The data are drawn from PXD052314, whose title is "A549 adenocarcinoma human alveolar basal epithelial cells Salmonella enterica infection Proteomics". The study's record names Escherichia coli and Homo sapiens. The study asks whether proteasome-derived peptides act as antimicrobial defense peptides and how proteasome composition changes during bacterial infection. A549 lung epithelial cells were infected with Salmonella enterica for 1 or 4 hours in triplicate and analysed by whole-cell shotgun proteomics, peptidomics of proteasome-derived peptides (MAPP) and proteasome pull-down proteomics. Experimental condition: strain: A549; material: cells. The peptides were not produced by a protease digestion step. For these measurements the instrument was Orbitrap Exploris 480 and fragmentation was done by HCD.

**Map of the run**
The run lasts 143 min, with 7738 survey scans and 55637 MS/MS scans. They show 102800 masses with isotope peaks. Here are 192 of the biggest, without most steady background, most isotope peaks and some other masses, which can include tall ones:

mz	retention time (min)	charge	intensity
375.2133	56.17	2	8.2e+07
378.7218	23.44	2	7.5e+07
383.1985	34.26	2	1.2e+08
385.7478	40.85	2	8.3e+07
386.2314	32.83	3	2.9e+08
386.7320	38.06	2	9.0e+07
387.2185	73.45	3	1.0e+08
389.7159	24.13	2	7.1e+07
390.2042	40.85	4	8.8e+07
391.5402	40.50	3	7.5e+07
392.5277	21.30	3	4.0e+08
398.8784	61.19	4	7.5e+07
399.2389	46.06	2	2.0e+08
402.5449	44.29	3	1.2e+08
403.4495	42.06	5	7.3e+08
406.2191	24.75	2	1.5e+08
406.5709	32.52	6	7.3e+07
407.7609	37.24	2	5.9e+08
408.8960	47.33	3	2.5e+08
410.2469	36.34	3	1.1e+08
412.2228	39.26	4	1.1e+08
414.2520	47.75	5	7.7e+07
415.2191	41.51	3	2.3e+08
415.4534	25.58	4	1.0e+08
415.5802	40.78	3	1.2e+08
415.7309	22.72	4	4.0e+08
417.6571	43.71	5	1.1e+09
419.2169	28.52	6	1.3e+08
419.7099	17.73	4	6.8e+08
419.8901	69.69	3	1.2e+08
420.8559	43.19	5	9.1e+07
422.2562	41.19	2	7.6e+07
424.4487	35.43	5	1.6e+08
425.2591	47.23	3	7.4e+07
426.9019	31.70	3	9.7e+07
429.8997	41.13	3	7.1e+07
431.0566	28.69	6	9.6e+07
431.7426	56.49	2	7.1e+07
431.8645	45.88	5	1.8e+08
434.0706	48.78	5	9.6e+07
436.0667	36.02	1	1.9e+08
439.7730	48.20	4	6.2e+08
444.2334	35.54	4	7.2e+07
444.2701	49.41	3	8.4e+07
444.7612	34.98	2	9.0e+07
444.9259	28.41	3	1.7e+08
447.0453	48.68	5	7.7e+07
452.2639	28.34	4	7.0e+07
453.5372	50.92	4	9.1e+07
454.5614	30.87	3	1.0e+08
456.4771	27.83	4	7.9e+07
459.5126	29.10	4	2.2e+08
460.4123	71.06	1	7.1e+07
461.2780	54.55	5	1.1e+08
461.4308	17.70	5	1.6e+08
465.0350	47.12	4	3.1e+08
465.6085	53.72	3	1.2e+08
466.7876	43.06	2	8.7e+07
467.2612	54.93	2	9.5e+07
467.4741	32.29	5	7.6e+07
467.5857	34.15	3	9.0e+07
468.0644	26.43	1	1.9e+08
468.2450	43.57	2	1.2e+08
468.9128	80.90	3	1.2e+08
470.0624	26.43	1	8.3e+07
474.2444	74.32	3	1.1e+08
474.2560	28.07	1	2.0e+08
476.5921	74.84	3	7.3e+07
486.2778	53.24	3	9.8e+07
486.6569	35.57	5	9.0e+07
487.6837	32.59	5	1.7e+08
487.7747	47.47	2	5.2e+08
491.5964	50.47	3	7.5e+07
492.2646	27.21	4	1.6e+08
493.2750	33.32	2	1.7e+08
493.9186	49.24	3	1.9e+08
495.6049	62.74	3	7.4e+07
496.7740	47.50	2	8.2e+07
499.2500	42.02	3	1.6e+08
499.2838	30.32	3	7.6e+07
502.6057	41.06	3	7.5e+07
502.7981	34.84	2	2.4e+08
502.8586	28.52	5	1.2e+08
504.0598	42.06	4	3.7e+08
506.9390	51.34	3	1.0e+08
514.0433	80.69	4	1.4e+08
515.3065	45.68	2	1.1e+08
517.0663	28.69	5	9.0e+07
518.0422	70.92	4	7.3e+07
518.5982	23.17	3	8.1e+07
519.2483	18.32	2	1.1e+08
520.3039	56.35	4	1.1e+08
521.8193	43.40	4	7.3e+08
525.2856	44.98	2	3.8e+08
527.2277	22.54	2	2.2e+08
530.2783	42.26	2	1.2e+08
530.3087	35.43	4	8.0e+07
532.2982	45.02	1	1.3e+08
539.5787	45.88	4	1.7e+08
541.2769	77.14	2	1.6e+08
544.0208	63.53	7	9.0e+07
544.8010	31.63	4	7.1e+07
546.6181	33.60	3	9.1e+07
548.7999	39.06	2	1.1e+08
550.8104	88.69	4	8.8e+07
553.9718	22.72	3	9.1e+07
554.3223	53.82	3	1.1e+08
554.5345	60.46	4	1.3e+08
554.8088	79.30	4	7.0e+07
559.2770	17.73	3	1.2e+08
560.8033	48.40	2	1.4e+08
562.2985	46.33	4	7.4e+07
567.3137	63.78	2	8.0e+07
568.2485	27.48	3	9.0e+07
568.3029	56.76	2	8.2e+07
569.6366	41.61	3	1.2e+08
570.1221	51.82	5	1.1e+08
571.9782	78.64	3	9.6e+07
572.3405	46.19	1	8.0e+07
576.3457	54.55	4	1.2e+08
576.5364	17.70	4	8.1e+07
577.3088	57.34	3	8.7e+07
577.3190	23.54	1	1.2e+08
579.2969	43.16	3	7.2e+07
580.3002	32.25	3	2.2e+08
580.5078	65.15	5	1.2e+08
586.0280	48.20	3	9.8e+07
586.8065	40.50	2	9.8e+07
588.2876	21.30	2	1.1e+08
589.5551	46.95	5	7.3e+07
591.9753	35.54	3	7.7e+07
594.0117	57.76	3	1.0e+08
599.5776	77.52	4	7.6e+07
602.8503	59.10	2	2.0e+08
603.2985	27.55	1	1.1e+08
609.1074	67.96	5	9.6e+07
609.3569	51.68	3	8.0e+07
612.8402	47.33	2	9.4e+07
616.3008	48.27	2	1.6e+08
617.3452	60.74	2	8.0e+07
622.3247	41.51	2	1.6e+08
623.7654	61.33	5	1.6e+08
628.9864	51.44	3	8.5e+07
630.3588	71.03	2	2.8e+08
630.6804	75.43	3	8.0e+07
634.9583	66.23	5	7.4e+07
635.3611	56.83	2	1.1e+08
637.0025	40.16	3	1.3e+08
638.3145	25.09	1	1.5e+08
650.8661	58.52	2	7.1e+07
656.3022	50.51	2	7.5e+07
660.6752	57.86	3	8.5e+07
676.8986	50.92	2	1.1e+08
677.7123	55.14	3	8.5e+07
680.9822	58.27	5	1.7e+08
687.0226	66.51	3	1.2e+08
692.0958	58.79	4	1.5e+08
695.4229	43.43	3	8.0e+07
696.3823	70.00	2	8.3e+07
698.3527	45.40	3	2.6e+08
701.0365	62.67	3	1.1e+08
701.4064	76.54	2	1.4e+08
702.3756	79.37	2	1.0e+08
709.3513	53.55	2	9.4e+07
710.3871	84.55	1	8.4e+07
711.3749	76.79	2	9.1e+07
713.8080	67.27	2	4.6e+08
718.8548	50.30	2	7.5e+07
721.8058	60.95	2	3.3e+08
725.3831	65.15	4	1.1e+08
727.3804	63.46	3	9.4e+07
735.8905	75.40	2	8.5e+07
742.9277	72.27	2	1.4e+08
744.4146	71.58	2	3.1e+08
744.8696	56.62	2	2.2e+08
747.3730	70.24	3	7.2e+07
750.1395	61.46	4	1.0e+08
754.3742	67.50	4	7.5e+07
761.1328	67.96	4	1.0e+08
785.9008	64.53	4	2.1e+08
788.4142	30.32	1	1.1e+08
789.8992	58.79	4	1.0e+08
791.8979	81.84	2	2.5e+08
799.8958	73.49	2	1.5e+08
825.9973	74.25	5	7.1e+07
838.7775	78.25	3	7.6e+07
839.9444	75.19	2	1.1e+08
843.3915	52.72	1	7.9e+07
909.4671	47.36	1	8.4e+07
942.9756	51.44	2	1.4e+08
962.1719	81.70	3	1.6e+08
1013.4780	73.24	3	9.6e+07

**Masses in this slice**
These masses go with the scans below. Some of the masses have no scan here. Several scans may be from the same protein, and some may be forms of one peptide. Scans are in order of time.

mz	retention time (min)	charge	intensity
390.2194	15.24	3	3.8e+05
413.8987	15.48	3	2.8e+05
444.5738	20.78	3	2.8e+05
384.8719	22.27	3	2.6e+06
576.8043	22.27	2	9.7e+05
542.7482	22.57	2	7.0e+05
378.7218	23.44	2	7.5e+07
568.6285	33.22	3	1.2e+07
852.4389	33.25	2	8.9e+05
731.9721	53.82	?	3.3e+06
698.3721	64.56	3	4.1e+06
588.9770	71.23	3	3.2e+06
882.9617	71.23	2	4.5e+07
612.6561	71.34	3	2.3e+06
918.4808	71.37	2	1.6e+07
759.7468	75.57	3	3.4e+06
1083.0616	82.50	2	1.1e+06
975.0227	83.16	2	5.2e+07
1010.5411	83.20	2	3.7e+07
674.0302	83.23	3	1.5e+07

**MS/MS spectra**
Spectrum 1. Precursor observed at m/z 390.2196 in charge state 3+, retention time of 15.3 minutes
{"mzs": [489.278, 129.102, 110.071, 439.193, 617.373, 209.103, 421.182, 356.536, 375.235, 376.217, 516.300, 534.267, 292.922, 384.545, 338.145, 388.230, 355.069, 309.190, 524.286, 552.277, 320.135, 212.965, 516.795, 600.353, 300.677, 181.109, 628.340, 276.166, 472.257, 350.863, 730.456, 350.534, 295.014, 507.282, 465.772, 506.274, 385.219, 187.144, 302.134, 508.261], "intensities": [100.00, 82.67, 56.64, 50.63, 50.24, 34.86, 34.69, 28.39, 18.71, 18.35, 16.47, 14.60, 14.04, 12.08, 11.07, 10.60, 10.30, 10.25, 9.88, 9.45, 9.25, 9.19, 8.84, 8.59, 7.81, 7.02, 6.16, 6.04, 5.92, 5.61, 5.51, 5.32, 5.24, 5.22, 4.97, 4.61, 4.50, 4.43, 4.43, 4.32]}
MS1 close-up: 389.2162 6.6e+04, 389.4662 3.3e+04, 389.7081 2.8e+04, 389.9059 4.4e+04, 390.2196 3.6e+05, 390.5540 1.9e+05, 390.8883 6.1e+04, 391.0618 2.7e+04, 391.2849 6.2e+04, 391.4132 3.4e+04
Sequence: HAETIKNVRT
ID confidence: almost certain
Close rivals: none
Protein: Pyruvate kinase PKM (PKM, P14618)
Labelled peaks:
| m/z | ion |
|---|---|
| 489.28 | y4 |
| 110.07 | H immonium |
| 439.19 | b4 |
| 617.37 | y5 |
| 209.10 | b2 |
| 421.18 | b4-H2O |
| 375.24 | y3 |
| 516.30 | y9^2 |
| 534.27 | b5-H2O |
| 384.55 | p-NH3^3 |
| 338.15 | b3 |
| 309.19 | y5^2 |
| 524.29 | a5 |
| 552.28 | b5 |
| 320.14 | b3-H2O |
| 300.68 | y5-NH3^2 |
| 181.11 | a2 |
| 276.17 | y2 |
| 730.46 | y6 |
| 302.13 | int AET |

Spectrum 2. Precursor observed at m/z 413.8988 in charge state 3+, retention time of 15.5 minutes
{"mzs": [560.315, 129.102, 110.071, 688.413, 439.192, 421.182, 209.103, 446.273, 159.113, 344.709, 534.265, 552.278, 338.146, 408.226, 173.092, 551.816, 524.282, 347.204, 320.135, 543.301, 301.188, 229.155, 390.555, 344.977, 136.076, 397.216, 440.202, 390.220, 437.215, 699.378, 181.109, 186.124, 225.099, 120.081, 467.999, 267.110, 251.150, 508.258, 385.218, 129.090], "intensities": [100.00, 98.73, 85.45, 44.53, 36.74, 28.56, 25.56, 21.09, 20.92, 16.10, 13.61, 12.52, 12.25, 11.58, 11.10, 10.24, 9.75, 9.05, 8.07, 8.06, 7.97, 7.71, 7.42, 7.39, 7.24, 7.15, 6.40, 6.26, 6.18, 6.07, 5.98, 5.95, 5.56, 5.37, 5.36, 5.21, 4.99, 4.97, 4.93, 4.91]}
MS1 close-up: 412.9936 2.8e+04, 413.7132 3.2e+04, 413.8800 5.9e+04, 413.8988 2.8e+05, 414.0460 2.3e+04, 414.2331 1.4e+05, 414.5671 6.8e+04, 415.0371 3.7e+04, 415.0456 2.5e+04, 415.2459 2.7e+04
Relative to scan 1, the neutral mass is about 71.04 Da heavier. Shared peaks include scan 1's b2, b3, b4 and b5. Shifted by that mass, divided by the ion's charge: that scan's y2 to 347.20 (y3 here), y3 to 446.27 (y4 here), y4 to 560.32 (y5 here), y5 to 688.41 (y6 here), y5^2 to 344.71 (y6^2 here).
Sequence: HAETIKNVRTA
ID confidence: almost certain
Close rivals: none
Protein: Pyruvate kinase PKM (PKM, P14618)
Labelled peaks:
| m/z | ion |
|---|---|
| 560.32 | y5 |
| 110.07 | H immonium |
| 688.41 | y6 |
| 439.19 | b4 |
| 421.18 | b4-H2O |
| 209.10 | b2 |
| 446.27 | y4 |
| 344.71 | y6^2 |
| 534.27 | b5-H2O |
| 552.28 | b5 |
| 338.15 | b3 |
| 408.23 | p-NH3^3 |
| 173.09 | y2-H2O |
| 551.82 | y10^2 |
| 524.28 | a5 |
| 347.20 | y3 |
| 320.14 | b3-H2O |
| 543.30 | y10-NH3^2 |
| 181.11 | a2 |

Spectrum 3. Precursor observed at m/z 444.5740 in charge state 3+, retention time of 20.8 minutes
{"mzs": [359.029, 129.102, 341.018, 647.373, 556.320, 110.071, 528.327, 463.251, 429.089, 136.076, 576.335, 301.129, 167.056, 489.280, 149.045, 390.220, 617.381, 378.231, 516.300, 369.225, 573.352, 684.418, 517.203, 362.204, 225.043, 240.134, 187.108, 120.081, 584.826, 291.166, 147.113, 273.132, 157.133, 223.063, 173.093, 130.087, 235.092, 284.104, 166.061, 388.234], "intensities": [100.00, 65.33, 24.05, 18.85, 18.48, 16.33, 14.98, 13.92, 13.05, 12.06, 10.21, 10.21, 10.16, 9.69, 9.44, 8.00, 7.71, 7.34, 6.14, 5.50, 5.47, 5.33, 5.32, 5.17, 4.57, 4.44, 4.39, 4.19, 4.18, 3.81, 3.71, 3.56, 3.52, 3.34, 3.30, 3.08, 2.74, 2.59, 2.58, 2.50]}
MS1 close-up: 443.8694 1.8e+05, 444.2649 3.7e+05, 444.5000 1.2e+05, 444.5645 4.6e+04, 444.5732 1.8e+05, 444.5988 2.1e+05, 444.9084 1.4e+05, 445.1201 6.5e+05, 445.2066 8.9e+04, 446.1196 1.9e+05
Against scan 1, the neutral mass is about 163.06 Da heavier. Recurring here: that scan's y4, y5 and y9^2.
Sequence: YHAETIKNVRT
ID confidence: highly likely
Close rivals: none
Protein: Pyruvate kinase PKM (PKM, P14618)
Labelled peaks:
| m/z | ion |
|---|---|
| 110.07 | H immonium |
| 136.08 | Y immonium |
| 301.13 | b2 |
| 489.28 | y4 |
| 390.22 | y10^3 |
| 617.38 | y5 |
| 516.30 | y9^2 |
| 584.83 | y10^2 |
| 273.13 | a2 |

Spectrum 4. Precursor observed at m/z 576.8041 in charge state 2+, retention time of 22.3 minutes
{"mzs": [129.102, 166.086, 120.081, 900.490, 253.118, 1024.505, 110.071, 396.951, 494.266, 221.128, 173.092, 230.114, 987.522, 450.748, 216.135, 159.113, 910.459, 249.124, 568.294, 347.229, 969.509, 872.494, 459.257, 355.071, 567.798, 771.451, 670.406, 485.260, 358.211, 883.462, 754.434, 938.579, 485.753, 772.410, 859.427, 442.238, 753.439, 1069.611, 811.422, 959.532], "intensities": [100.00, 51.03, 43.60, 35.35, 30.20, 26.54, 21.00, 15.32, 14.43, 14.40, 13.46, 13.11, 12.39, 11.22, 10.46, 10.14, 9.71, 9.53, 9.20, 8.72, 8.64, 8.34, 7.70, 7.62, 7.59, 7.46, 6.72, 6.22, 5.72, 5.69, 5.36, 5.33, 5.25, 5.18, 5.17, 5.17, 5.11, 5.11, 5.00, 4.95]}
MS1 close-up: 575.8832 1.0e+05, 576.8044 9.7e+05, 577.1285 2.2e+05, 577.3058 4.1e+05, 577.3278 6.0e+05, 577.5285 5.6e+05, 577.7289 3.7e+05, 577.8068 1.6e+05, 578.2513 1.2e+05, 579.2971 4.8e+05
Sequence: KNVRTATESF
ID confidence: almost certain
Close rivals: none
Protein: Pyruvate kinase PKM (PKM, P14618)
Labelled peaks:
| m/z | ion |
|---|---|
| 166.09 | y1 |
| 120.08 | F immonium |
| 900.49 | b8 |
| 253.12 | y2 |
| 1024.51 | y9 |
| 494.27 | b9^2 |
| 173.09 | int TA |
| 987.52 | b9 |
| 450.75 | b8^2 |
| 910.46 | y8 |
| 568.29 | p-NH3^2 |
| 969.51 | b9-H2O |
| 872.49 | a8 |
| 567.80 | p-H2O^2 |
| 771.45 | b7 |
| 670.41 | b6 |
| 485.26 | b9-H2O^2 |
| 883.46 | b8-NH3 |
| 485.75 | b9-NH3^2 |
| 442.24 | b8-NH3^2 |
| 753.44 | b7-H2O |
| 959.53 | a9 |

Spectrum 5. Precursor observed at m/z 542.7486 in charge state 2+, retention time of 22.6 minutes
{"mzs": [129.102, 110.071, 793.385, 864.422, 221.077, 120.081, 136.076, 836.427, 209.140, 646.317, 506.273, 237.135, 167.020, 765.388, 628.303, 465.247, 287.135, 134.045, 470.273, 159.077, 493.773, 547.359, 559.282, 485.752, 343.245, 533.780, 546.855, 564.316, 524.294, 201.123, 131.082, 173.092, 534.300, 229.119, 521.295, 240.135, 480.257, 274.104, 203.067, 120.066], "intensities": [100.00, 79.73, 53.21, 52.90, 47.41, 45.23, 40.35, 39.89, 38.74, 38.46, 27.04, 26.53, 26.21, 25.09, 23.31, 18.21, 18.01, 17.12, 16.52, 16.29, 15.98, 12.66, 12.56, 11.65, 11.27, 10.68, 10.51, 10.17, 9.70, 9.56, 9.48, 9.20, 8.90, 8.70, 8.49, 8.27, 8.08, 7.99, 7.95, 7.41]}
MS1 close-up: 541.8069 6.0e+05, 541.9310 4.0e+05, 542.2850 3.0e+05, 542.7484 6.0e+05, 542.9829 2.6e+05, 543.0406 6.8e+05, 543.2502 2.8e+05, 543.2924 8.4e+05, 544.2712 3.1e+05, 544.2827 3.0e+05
Sequence: RTATESFASD
ID confidence: almost certain
Close rivals: none
Protein: Pyruvate kinase PKM (PKM, P14618)
Labelled peaks:
| m/z | ion |
|---|---|
| 793.39 | b7 |
| 864.42 | b8 |
| 221.08 | y2 |
| 120.08 | F immonium |
| 836.43 | a8 |
| 646.32 | b6 |
| 765.39 | a7 |
| 628.30 | b6-H2O |
| 134.05 | y1 |
| 559.28 | b5 |
| 274.10 | y3-H2O |
| 203.07 | y2-H2O |

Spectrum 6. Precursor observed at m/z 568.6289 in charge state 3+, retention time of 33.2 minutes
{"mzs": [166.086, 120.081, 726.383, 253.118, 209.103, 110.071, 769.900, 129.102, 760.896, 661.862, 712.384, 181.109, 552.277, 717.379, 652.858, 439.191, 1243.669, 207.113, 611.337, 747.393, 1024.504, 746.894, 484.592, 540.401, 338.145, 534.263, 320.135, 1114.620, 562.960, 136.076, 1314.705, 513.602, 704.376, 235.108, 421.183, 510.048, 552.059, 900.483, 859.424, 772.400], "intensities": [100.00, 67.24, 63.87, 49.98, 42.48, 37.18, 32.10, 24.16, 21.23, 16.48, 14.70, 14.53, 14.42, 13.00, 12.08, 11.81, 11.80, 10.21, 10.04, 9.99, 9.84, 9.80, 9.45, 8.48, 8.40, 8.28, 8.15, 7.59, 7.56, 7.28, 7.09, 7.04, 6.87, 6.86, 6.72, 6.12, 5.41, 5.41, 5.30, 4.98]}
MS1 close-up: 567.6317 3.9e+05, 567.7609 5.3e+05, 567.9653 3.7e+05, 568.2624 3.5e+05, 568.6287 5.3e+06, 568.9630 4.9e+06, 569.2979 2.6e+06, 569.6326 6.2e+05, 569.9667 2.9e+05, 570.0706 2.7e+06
Relative to scan 2, this peptide measures about 464.19 Da heavier. Recurring here: scan 2's b2, b3, b4 and b5. Moved by the same mass: that scan's y5 to 1024.50 (y9 here).
Sequence: HAETIKNVRTATESF
ID confidence: almost certain
Close rivals: none
Protein: Pyruvate kinase PKM (PKM, P14618)
Labelled peaks:
| m/z | ion |
|---|---|
| 166.09 | y1 |
| 120.08 | F immonium |
| 726.38 | b13^2 |
| 253.12 | y2 |
| 209.10 | b2 |
| 110.07 | H immonium |
| 769.90 | b14^2 |
| 760.90 | b14-H2O^2 |
| 661.86 | b12^2 |
| 181.11 | a2 |
| 552.28 | b5 |
| 717.38 | b13-H2O^2 |
| 652.86 | b12-H2O^2 |
| 439.19 | b4 |
| 611.34 | b11^2 |
| 1024.50 | y9 |
| 338.15 | b3 |
| 534.26 | b5-H2O |
| 320.14 | b3-H2O |
| 235.11 | y2-H2O |
| 421.18 | b4-H2O |

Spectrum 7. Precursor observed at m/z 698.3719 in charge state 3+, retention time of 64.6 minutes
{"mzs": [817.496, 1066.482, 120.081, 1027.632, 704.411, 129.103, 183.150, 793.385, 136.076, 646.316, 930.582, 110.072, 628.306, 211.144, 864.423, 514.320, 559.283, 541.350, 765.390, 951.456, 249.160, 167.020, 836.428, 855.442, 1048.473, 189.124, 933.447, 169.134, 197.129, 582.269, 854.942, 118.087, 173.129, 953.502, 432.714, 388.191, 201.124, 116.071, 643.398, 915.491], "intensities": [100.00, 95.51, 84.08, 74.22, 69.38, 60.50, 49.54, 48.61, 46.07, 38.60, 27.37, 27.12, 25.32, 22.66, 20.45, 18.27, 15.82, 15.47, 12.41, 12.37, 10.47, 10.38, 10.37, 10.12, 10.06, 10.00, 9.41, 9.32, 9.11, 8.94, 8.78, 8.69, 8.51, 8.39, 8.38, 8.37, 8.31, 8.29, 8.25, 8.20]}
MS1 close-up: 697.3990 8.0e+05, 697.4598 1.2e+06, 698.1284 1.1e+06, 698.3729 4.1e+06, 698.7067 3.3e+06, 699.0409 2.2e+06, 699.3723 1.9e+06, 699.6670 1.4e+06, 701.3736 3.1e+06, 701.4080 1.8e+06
Relative to scan 5, the neutral mass is about 1008.61 Da heavier. Recurring here: that scan's b5, b6, b7 and b8.
Sequence: RTATESFASDPILYRPVAV
ID confidence: almost certain
Close rivals: none
Protein: Pyruvate kinase PKM (PKM, P14618)
Labelled peaks:
| m/z | ion |
|---|---|
| 817.50 | y7 |
| 1066.48 | b10 |
| 120.08 | F immonium |
| 1027.63 | y9 |
| 704.41 | y6 |
| 183.15 | int PI-CO |
| 793.39 | b7 |
| 136.08 | Y immonium |
| 646.32 | b6 |
| 930.58 | y8 |
| 628.31 | b6-H2O |
| 211.14 | int PI |
| 864.42 | b8 |
| 514.32 | y9^2 |
| 559.28 | b5 |
| 541.35 | y5 |
| 765.39 | a7 |
| 951.46 | b9 |
| 836.43 | a8 |
| 855.44 | b15^2 13C |
| 1048.47 | b10-H2O |
| 189.12 | y2 |
| 933.45 | b9-H2O |
| 169.13 | int PV-CO |
| 197.13 | int PV |
| 582.27 | b11^2 |
| 854.94 | b15^2 |
| 118.09 | y1 |
| 432.71 | b8^2 |
| 388.19 | b7-H2O^2 |
| 643.40 | int PILYR |

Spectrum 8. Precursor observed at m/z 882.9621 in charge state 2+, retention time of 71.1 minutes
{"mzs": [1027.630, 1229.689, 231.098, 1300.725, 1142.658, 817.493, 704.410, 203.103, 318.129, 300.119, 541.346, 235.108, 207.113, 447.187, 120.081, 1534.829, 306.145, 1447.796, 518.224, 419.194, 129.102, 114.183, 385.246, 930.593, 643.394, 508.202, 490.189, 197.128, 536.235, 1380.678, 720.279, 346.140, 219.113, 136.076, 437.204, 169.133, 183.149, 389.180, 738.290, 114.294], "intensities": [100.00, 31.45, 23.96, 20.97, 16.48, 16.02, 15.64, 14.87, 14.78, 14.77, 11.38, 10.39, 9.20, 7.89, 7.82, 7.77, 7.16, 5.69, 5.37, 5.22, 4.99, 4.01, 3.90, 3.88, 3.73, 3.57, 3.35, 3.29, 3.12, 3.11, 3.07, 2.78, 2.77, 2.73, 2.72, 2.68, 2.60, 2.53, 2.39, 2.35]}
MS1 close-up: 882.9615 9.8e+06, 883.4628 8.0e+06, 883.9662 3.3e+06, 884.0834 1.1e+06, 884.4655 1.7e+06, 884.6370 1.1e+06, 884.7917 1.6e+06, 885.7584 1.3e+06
Against scan 7, this peptide measures about 328.18 Da lighter. Shared peaks include that scan's y5, y6, y7 and y9. Shifted by that mass: scan 7's b5 to 231.10 (b2 here), b6 to 318.13 (b3 here), b8 to 536.24 (b5 here), b10 to 738.29 (b7 here).
Sequence: TESFASDPILYRPVAV
ID confidence: almost certain
Close rivals: none
Protein: Pyruvate kinase PKM (PKM, P14618)
Labelled peaks:
| m/z | ion |
|---|---|
| 1027.63 | y9 |
| 1229.69 | y11 |
| 231.10 | b2 |
| 1300.73 | y12 |
| 1142.66 | y10 |
| 817.49 | y7 |
| 704.41 | y6 |
| 203.10 | a2 |
| 318.13 | b3 |
| 300.12 | b3-H2O |
| 541.35 | y5 |
| 235.11 | int SF |
| 207.11 | int SF-CO |
| 447.19 | b4-H2O |
| 120.08 | F immonium |
| 1534.83 | y14 |
| 306.15 | int SFA |
| 1447.80 | y13 |
| 518.22 | b5-H2O |
| 385.25 | y4 |
| 643.39 | int PILYR |
| 197.13 | int PV |
| 536.24 | b5 |
| 1380.68 | b12 |
| 720.28 | b7-H2O |
| 219.11 | int FA |
| 136.08 | Y immonium |
| 169.13 | int PV-CO |
| 738.29 | b7 |

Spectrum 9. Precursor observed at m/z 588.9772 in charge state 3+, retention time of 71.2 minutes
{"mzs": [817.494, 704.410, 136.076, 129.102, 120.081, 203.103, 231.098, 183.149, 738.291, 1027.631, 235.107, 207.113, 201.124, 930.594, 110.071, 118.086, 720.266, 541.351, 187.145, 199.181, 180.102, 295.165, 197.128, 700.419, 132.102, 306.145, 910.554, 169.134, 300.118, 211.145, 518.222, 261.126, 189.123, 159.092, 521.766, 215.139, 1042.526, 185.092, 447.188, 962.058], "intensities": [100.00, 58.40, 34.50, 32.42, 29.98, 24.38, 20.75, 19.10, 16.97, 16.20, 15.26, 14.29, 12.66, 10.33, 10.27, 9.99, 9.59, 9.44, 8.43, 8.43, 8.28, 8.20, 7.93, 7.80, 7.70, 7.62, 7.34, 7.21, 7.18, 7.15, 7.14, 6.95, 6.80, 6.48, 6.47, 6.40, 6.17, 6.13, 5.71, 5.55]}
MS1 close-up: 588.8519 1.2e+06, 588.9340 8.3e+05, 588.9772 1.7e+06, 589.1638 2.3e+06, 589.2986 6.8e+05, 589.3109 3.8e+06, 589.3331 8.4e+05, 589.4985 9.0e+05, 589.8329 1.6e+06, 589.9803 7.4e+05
Same neutral mass as scan 8, in a different charge state and at about the same time. The peaks in common include scan 8's b2, b7, y5, y6, y7 and y9.
Sequence: TESFASDPILYRPVAV
ID confidence: almost certain
Close rivals: none
Protein: Pyruvate kinase PKM (PKM, P14618)
Labelled peaks:
| m/z | ion |
|---|---|
| 817.49 | y7 |
| 704.41 | y6 |
| 136.08 | Y immonium |
| 120.08 | F immonium |
| 203.10 | a2 |
| 231.10 | b2 |
| 183.15 | int PI-CO |
| 738.29 | b7 |
| 1027.63 | y9 |
| 235.11 | int SF |
| 207.11 | int SF-CO |
| 118.09 | y1 |
| 541.35 | y5 |
| 197.13 | int PV |
| 306.15 | int SFA |
| 169.13 | int PV-CO |
| 300.12 | b3-H2O |
| 211.15 | int PI |
| 518.22 | b5-H2O |
| 189.12 | y2 |
| 447.19 | b4-H2O |

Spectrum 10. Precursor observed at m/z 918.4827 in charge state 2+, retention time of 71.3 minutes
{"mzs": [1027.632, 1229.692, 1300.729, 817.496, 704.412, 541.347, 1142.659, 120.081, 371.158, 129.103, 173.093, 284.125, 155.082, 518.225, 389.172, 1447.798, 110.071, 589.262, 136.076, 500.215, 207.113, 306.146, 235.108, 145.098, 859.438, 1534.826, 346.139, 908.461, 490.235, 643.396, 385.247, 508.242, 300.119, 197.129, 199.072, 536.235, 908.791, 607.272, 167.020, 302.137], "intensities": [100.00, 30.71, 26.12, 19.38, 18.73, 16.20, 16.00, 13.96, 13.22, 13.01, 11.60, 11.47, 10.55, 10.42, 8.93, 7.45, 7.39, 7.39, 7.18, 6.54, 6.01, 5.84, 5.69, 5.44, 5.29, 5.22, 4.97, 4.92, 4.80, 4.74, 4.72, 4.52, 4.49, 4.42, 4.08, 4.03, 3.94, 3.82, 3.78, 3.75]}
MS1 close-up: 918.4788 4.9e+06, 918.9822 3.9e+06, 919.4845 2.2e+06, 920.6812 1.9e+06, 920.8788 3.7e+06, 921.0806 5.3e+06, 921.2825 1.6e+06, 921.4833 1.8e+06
Compared with scan 9, this peptide measures about 71.04 Da heavier. Shared peaks include that scan's y5, y6, y7 and y9. Shifted by that mass: scan 9's b2 to 302.14 (b3 here).
Sequence: ATESFASDPILYRPVAV
ID confidence: almost certain
Close rivals: none
Protein: Pyruvate kinase PKM (PKM, P14618)
Labelled peaks:
| m/z | ion |
|---|---|
| 1027.63 | y9 |
| 1229.69 | y11 |
| 1300.73 | y12 |
| 817.50 | y7 |
| 704.41 | y6 |
| 541.35 | y5 |
| 1142.66 | y10 |
| 120.08 | F immonium |
| 371.16 | b4-H2O |
| 173.09 | b2 |
| 284.13 | b3-H2O |
| 155.08 | b2-H2O |
| 518.23 | b5-H2O |
| 389.17 | b4 |
| 1447.80 | y13 |
| 589.26 | b6-H2O |
| 136.08 | Y immonium |
| 207.11 | int SF-CO |
| 306.15 | int SFA |
| 235.11 | int SF |
| 145.10 | a2 |
| 1534.83 | y14 |
| 643.40 | int PILYR |
| 385.25 | y4 |
| 508.24 | a5 |
| 300.12 | int SDP |
| 197.13 | int PV |
| 536.24 | b5 |
| 607.27 | b6 |
| 302.14 | b3 |

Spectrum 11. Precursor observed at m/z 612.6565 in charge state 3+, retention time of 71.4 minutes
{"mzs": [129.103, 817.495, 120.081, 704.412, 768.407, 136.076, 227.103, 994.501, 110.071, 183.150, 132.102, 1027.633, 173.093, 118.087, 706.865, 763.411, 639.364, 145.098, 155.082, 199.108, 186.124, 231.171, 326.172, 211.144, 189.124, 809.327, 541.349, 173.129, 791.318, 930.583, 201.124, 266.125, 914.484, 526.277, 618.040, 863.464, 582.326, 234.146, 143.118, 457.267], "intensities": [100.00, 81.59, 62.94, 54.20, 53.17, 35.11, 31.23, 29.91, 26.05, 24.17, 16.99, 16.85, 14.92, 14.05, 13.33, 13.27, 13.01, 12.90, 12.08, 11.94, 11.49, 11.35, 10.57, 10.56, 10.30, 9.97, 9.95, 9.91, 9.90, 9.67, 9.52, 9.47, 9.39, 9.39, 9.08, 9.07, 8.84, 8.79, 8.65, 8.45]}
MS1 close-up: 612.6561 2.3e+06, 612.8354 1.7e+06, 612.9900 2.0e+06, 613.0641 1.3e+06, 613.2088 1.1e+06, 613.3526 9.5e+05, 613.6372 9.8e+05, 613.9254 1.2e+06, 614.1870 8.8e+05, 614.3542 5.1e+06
The same neutral mass as scan 10, at another charge and at about the same time. The peaks in common include that scan's b2, y5, y6, y7 and y9.
Sequence: ATESFASDPILYRPVAV
ID confidence: almost certain
Close rivals: none
Protein: Pyruvate kinase PKM (PKM, P14618)
Labelled peaks:
| m/z | ion |
|---|---|
| 817.50 | y7 |
| 120.08 | F immonium |
| 704.41 | y6 |
| 136.08 | Y immonium |
| 183.15 | int PI-CO |
| 1027.63 | y9 |
| 173.09 | b2 |
| 118.09 | y1 |
| 145.10 | a2 |
| 155.08 | b2-H2O |
| 326.17 | int DPI |
| 211.14 | int PI |
| 189.12 | y2 |
| 809.33 | b8 |
| 541.35 | y5 |
| 791.32 | b8-H2O |
| 930.58 | y8 |

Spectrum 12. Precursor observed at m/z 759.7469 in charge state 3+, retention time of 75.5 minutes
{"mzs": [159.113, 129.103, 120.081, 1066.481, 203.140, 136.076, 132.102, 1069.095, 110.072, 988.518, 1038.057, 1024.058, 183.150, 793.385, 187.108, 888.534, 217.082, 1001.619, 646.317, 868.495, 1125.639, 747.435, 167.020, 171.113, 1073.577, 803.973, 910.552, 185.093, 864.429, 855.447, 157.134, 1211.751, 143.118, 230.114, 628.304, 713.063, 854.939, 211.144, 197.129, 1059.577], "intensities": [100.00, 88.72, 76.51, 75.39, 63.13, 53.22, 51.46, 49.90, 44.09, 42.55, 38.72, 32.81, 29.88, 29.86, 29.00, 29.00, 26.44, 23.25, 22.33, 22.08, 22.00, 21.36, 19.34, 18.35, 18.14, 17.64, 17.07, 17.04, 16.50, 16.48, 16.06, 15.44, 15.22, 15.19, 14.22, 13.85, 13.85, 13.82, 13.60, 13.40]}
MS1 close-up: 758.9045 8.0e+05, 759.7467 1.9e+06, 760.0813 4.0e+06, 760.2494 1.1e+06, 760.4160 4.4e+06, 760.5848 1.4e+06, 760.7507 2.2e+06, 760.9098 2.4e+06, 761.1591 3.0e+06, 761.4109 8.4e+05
Against scan 7, this peptide measures about 184.12 Da heavier. Recurring here: that scan's b6, b7, b8, b10 and b15^2. Moved by the same mass: scan 7's y6 to 888.53 (y8 here), y7 to 1001.62 (y9 here), y9 to 1211.75 (y11 here).
Sequence: RTATESFASDPILYRPVAVAL
ID confidence: almost certain
Close rivals: none
Protein: Pyruvate kinase PKM (PKM, P14618)
Labelled peaks:
| m/z | ion |
|---|---|
| 120.08 | F immonium |
| 1066.48 | b10 |
| 203.14 | y2 |
| 136.08 | Y immonium |
| 132.10 | y1 |
| 988.52 | b18^2 |
| 1038.06 | b19^2 |
| 183.15 | int PI-CO |
| 793.39 | b7 |
| 888.53 | y8 |
| 217.08 | int ES |
| 1001.62 | y9 |
| 646.32 | b6 |
| 171.11 | int VA |
| 1073.58 | b20^2 |
| 864.43 | b8 |
| 855.45 | b15^2 13C |
| 1211.75 | y11 |
| 143.12 | int VA-CO |
| 628.30 | b6-H2O |
| 854.94 | b15^2 |
| 211.14 | int PI |
| 197.13 | int PV |

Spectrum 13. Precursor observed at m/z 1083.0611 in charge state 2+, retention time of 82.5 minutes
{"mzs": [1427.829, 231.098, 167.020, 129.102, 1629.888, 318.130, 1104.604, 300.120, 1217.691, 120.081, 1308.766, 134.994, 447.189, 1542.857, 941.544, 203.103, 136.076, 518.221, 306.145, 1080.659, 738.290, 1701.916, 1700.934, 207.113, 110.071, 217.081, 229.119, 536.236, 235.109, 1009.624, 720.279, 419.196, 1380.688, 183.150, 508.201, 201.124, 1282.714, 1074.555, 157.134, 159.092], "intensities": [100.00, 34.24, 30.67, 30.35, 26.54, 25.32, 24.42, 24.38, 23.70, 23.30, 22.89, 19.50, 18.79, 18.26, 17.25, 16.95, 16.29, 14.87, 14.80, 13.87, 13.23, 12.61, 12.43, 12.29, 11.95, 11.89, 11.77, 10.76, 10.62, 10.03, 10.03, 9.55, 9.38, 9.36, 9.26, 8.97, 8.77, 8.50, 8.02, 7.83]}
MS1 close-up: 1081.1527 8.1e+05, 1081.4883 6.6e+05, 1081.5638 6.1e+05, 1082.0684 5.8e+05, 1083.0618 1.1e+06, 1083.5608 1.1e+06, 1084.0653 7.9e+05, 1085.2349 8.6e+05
Compared with scan 9, this peptide measures about 400.20 Da heavier. The peaks in common include that scan's b2 and b7. Shifted by that mass: scan 9's y5 to 941.54 (y9 here), y6 to 1104.60 (y10 here), y7 to 1217.69 (y11 here), y9 to 1427.83 (y13 here).
Sequence: TESFASDPILYRPVAVALDT
ID confidence: almost certain
Close rivals: none
Protein: Pyruvate kinase PKM (PKM, P14618)
Labelled peaks:
| m/z | ion |
|---|---|
| 1427.83 | y13 |
| 231.10 | b2 |
| 1629.89 | y15 |
| 318.13 | b3 |
| 1104.60 | y10 |
| 300.12 | b3-H2O |
| 1217.69 | y11 |
| 120.08 | F immonium |
| 447.19 | b4-H2O |
| 1542.86 | y14 |
| 941.54 | y9 |
| 203.10 | a2 |
| 136.08 | Y immonium |
| 518.22 | b5-H2O |
| 306.15 | int SFA |
| 738.29 | b7 |
| 1700.93 | y16 |
| 207.11 | int SF-CO |
| 217.08 | y2-H2O |
| 229.12 | int LD |
| 536.24 | b5 |
| 235.11 | int SF |
| 720.28 | b7-H2O |
| 1380.69 | b12 |
| 201.12 | int LD-CO |
| 1074.56 | p-NH3^2 |

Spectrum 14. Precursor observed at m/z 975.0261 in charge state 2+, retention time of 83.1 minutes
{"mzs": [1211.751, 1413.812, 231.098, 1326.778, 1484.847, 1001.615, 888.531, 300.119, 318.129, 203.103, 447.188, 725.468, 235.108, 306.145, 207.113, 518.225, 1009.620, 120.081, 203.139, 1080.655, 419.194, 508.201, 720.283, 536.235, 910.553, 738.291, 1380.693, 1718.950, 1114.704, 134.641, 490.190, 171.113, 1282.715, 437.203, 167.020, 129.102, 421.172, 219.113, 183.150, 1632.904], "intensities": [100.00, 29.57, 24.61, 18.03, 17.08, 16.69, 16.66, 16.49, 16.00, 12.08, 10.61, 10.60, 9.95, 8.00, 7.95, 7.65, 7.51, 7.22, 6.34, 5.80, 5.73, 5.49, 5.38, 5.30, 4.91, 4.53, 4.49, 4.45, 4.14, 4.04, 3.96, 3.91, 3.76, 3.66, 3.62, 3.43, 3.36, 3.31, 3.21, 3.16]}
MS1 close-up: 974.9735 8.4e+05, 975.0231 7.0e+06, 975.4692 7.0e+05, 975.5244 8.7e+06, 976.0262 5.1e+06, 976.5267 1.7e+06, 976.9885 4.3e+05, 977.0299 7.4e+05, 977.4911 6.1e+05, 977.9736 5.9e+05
Compared with scan 9, the neutral mass is about 184.13 Da heavier. Recurring here: scan 9's b2 and b7. Moved by the same mass: scan 9's y5 to 725.47 (y7 here), y6 to 888.53 (y8 here), y7 to 1001.62 (y9 here), y9 to 1211.75 (y11 here).
Sequence: TESFASDPILYRPVAVAL
ID confidence: almost certain
Close rivals: none
Protein: Pyruvate kinase PKM (PKM, P14618)
Labelled peaks:
| m/z | ion |
|---|---|
| 1211.75 | y11 |
| 1413.81 | y13 |
| 231.10 | b2 |
| 1326.78 | y12 |
| 1484.85 | y14 |
| 1001.62 | y9 |
| 888.53 | y8 |
| 300.12 | b3-H2O |
| 318.13 | b3 |
| 203.10 | a2 |
| 447.19 | b4-H2O |
| 725.47 | y7 |
| 235.11 | int SF |
| 306.15 | int SFA |
| 207.11 | int SF-CO |
| 518.23 | b5-H2O |
| 120.08 | F immonium |
| 203.14 | y2 |
| 720.28 | b7-H2O |
| 536.24 | b5 |
| 738.29 | b7 |
| 1718.95 | y16 |
| 1114.70 | y10 |
| 171.11 | int VA |
| 421.17 | int FASD |
| 219.11 | int FA |

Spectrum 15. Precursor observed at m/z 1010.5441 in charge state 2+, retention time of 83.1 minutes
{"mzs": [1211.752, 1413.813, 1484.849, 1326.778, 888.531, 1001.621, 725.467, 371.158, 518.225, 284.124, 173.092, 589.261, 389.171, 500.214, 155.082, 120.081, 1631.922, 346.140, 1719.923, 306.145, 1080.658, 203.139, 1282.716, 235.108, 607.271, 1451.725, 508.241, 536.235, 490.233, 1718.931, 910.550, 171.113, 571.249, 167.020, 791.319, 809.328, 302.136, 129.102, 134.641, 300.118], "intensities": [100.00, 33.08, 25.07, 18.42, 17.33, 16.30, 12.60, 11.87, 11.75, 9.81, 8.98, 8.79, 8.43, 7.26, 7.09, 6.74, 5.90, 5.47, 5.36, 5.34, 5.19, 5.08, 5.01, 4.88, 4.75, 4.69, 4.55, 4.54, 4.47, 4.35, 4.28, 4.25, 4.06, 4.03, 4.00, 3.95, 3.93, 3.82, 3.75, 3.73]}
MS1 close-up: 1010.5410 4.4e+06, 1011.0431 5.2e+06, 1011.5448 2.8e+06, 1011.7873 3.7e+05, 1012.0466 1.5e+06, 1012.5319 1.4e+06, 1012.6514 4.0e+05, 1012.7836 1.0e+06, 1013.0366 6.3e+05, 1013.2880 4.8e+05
Compared with scan 14, the neutral mass is about 71.04 Da heavier. Shared peaks include that scan's y7, y8, y9, y11, y12, y13, y14 and y16. Shifted by that mass: that scan's b2 to 302.14 (b3 here), b3 to 389.17 (b4 here), b5 to 607.27 (b6 here), b7 to 809.33 (b8 here).
Sequence: ATESFASDPILYRPVAVAL
ID confidence: almost certain
Close rivals: none
Protein: Pyruvate kinase PKM (PKM, P14618)
Labelled peaks:
| m/z | ion |
|---|---|
| 1211.75 | y11 |
| 1413.81 | y13 |
| 1484.85 | y14 |
| 1326.78 | y12 |
| 888.53 | y8 |
| 1001.62 | y9 |
| 725.47 | y7 |
| 371.16 | b4-H2O |
| 518.23 | b5-H2O |
| 284.12 | b3-H2O |
| 173.09 | b2 |
| 589.26 | b6-H2O |
| 389.17 | b4 |
| 155.08 | b2-H2O |
| 120.08 | F immonium |
| 1631.92 | y15 |
| 1719.92 | y16 13C |
| 306.15 | int SFA |
| 203.14 | y2 |
| 235.11 | int SF |
| 607.27 | b6 |
| 1451.73 | b13 |
| 508.24 | a5 |
| 536.24 | b5 |
| 1718.93 | y16 |
| 171.11 | int VA |
| 791.32 | b8-H2O |
| 809.33 | b8 |
| 302.14 | b3 |
| 300.12 | int SDP |

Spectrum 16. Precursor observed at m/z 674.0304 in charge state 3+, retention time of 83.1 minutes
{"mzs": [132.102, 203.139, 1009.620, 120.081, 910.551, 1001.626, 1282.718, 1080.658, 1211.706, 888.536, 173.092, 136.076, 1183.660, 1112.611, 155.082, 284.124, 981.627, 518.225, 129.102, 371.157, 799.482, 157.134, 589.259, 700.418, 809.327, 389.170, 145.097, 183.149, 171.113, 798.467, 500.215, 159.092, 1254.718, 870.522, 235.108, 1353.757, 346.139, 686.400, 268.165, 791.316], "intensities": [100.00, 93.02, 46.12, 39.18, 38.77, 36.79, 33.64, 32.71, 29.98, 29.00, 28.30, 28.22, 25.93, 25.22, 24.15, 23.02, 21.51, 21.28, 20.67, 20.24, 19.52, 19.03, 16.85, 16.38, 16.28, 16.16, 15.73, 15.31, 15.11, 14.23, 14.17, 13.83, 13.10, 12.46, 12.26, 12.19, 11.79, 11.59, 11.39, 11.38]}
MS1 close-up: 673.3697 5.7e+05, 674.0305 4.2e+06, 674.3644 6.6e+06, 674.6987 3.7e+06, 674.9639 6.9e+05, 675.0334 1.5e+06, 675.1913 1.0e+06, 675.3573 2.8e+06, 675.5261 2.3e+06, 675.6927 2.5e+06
Same neutral mass as scan 15, in a different charge state and at about the same time. Recurring here: scan 15's b2, b4, b8, y2, y8 and y9.
Sequence: ATESFASDPILYRPVAVAL
ID confidence: highly likely
Close rivals: none
Protein: Pyruvate kinase PKM (PKM, P14618)
Labelled peaks:
| m/z | ion |
|---|---|
| 132.10 | y1 |
| 203.14 | y2 |
| 120.08 | F immonium |
| 1001.63 | y9 |
| 888.54 | y8 |
| 173.09 | b2 |
| 136.08 | Y immonium |
| 155.08 | b2-H2O |
| 284.12 | b3-H2O |
| 518.23 | b5-H2O |
| 371.16 | b4-H2O |
| 589.26 | b6-H2O |
| 809.33 | b8 |
| 389.17 | b4 |
| 145.10 | a2 |
| 171.11 | int VA |
| 235.11 | int SF |
| 268.17 | int PVA |
| 791.32 | b8-H2O |

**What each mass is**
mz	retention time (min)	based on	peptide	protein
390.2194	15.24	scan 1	HAETIKNVRT	PKM
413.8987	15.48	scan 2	HAETIKNVRTA	PKM
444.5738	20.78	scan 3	YHAETIKNVRT	PKM
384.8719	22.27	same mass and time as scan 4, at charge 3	KNVRTATESF	PKM
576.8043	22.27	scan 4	KNVRTATESF	PKM
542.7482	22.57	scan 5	RTATESFASD	PKM
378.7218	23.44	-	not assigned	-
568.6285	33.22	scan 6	HAETIKNVRTATESF	PKM
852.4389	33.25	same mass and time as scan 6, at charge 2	HAETIKNVRTATESF	PKM
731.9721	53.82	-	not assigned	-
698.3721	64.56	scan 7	RTATESFASDPILYRPVAV	PKM
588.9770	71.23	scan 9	TESFASDPILYRPVAV	PKM
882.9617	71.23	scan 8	TESFASDPILYRPVAV	PKM
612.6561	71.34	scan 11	ATESFASDPILYRPVAV	PKM
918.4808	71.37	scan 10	ATESFASDPILYRPVAV	PKM
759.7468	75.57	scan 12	RTATESFASDPILYRPVAVAL	PKM
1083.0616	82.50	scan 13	TESFASDPILYRPVAVALDT	PKM
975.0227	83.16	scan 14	TESFASDPILYRPVAVAL	PKM
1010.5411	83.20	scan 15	ATESFASDPILYRPVAVAL	PKM
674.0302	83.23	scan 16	ATESFASDPILYRPVAVAL	PKM

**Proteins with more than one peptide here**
- Scans 1, 2, 3, 4, 5, 6, 7, 8, 9, 10, 11, 12, 13, 14, 15 and 16: 13 peptides of Pyruvate kinase PKM (PKM, P14618). These scans cover residues 83-114 of its 531 residues.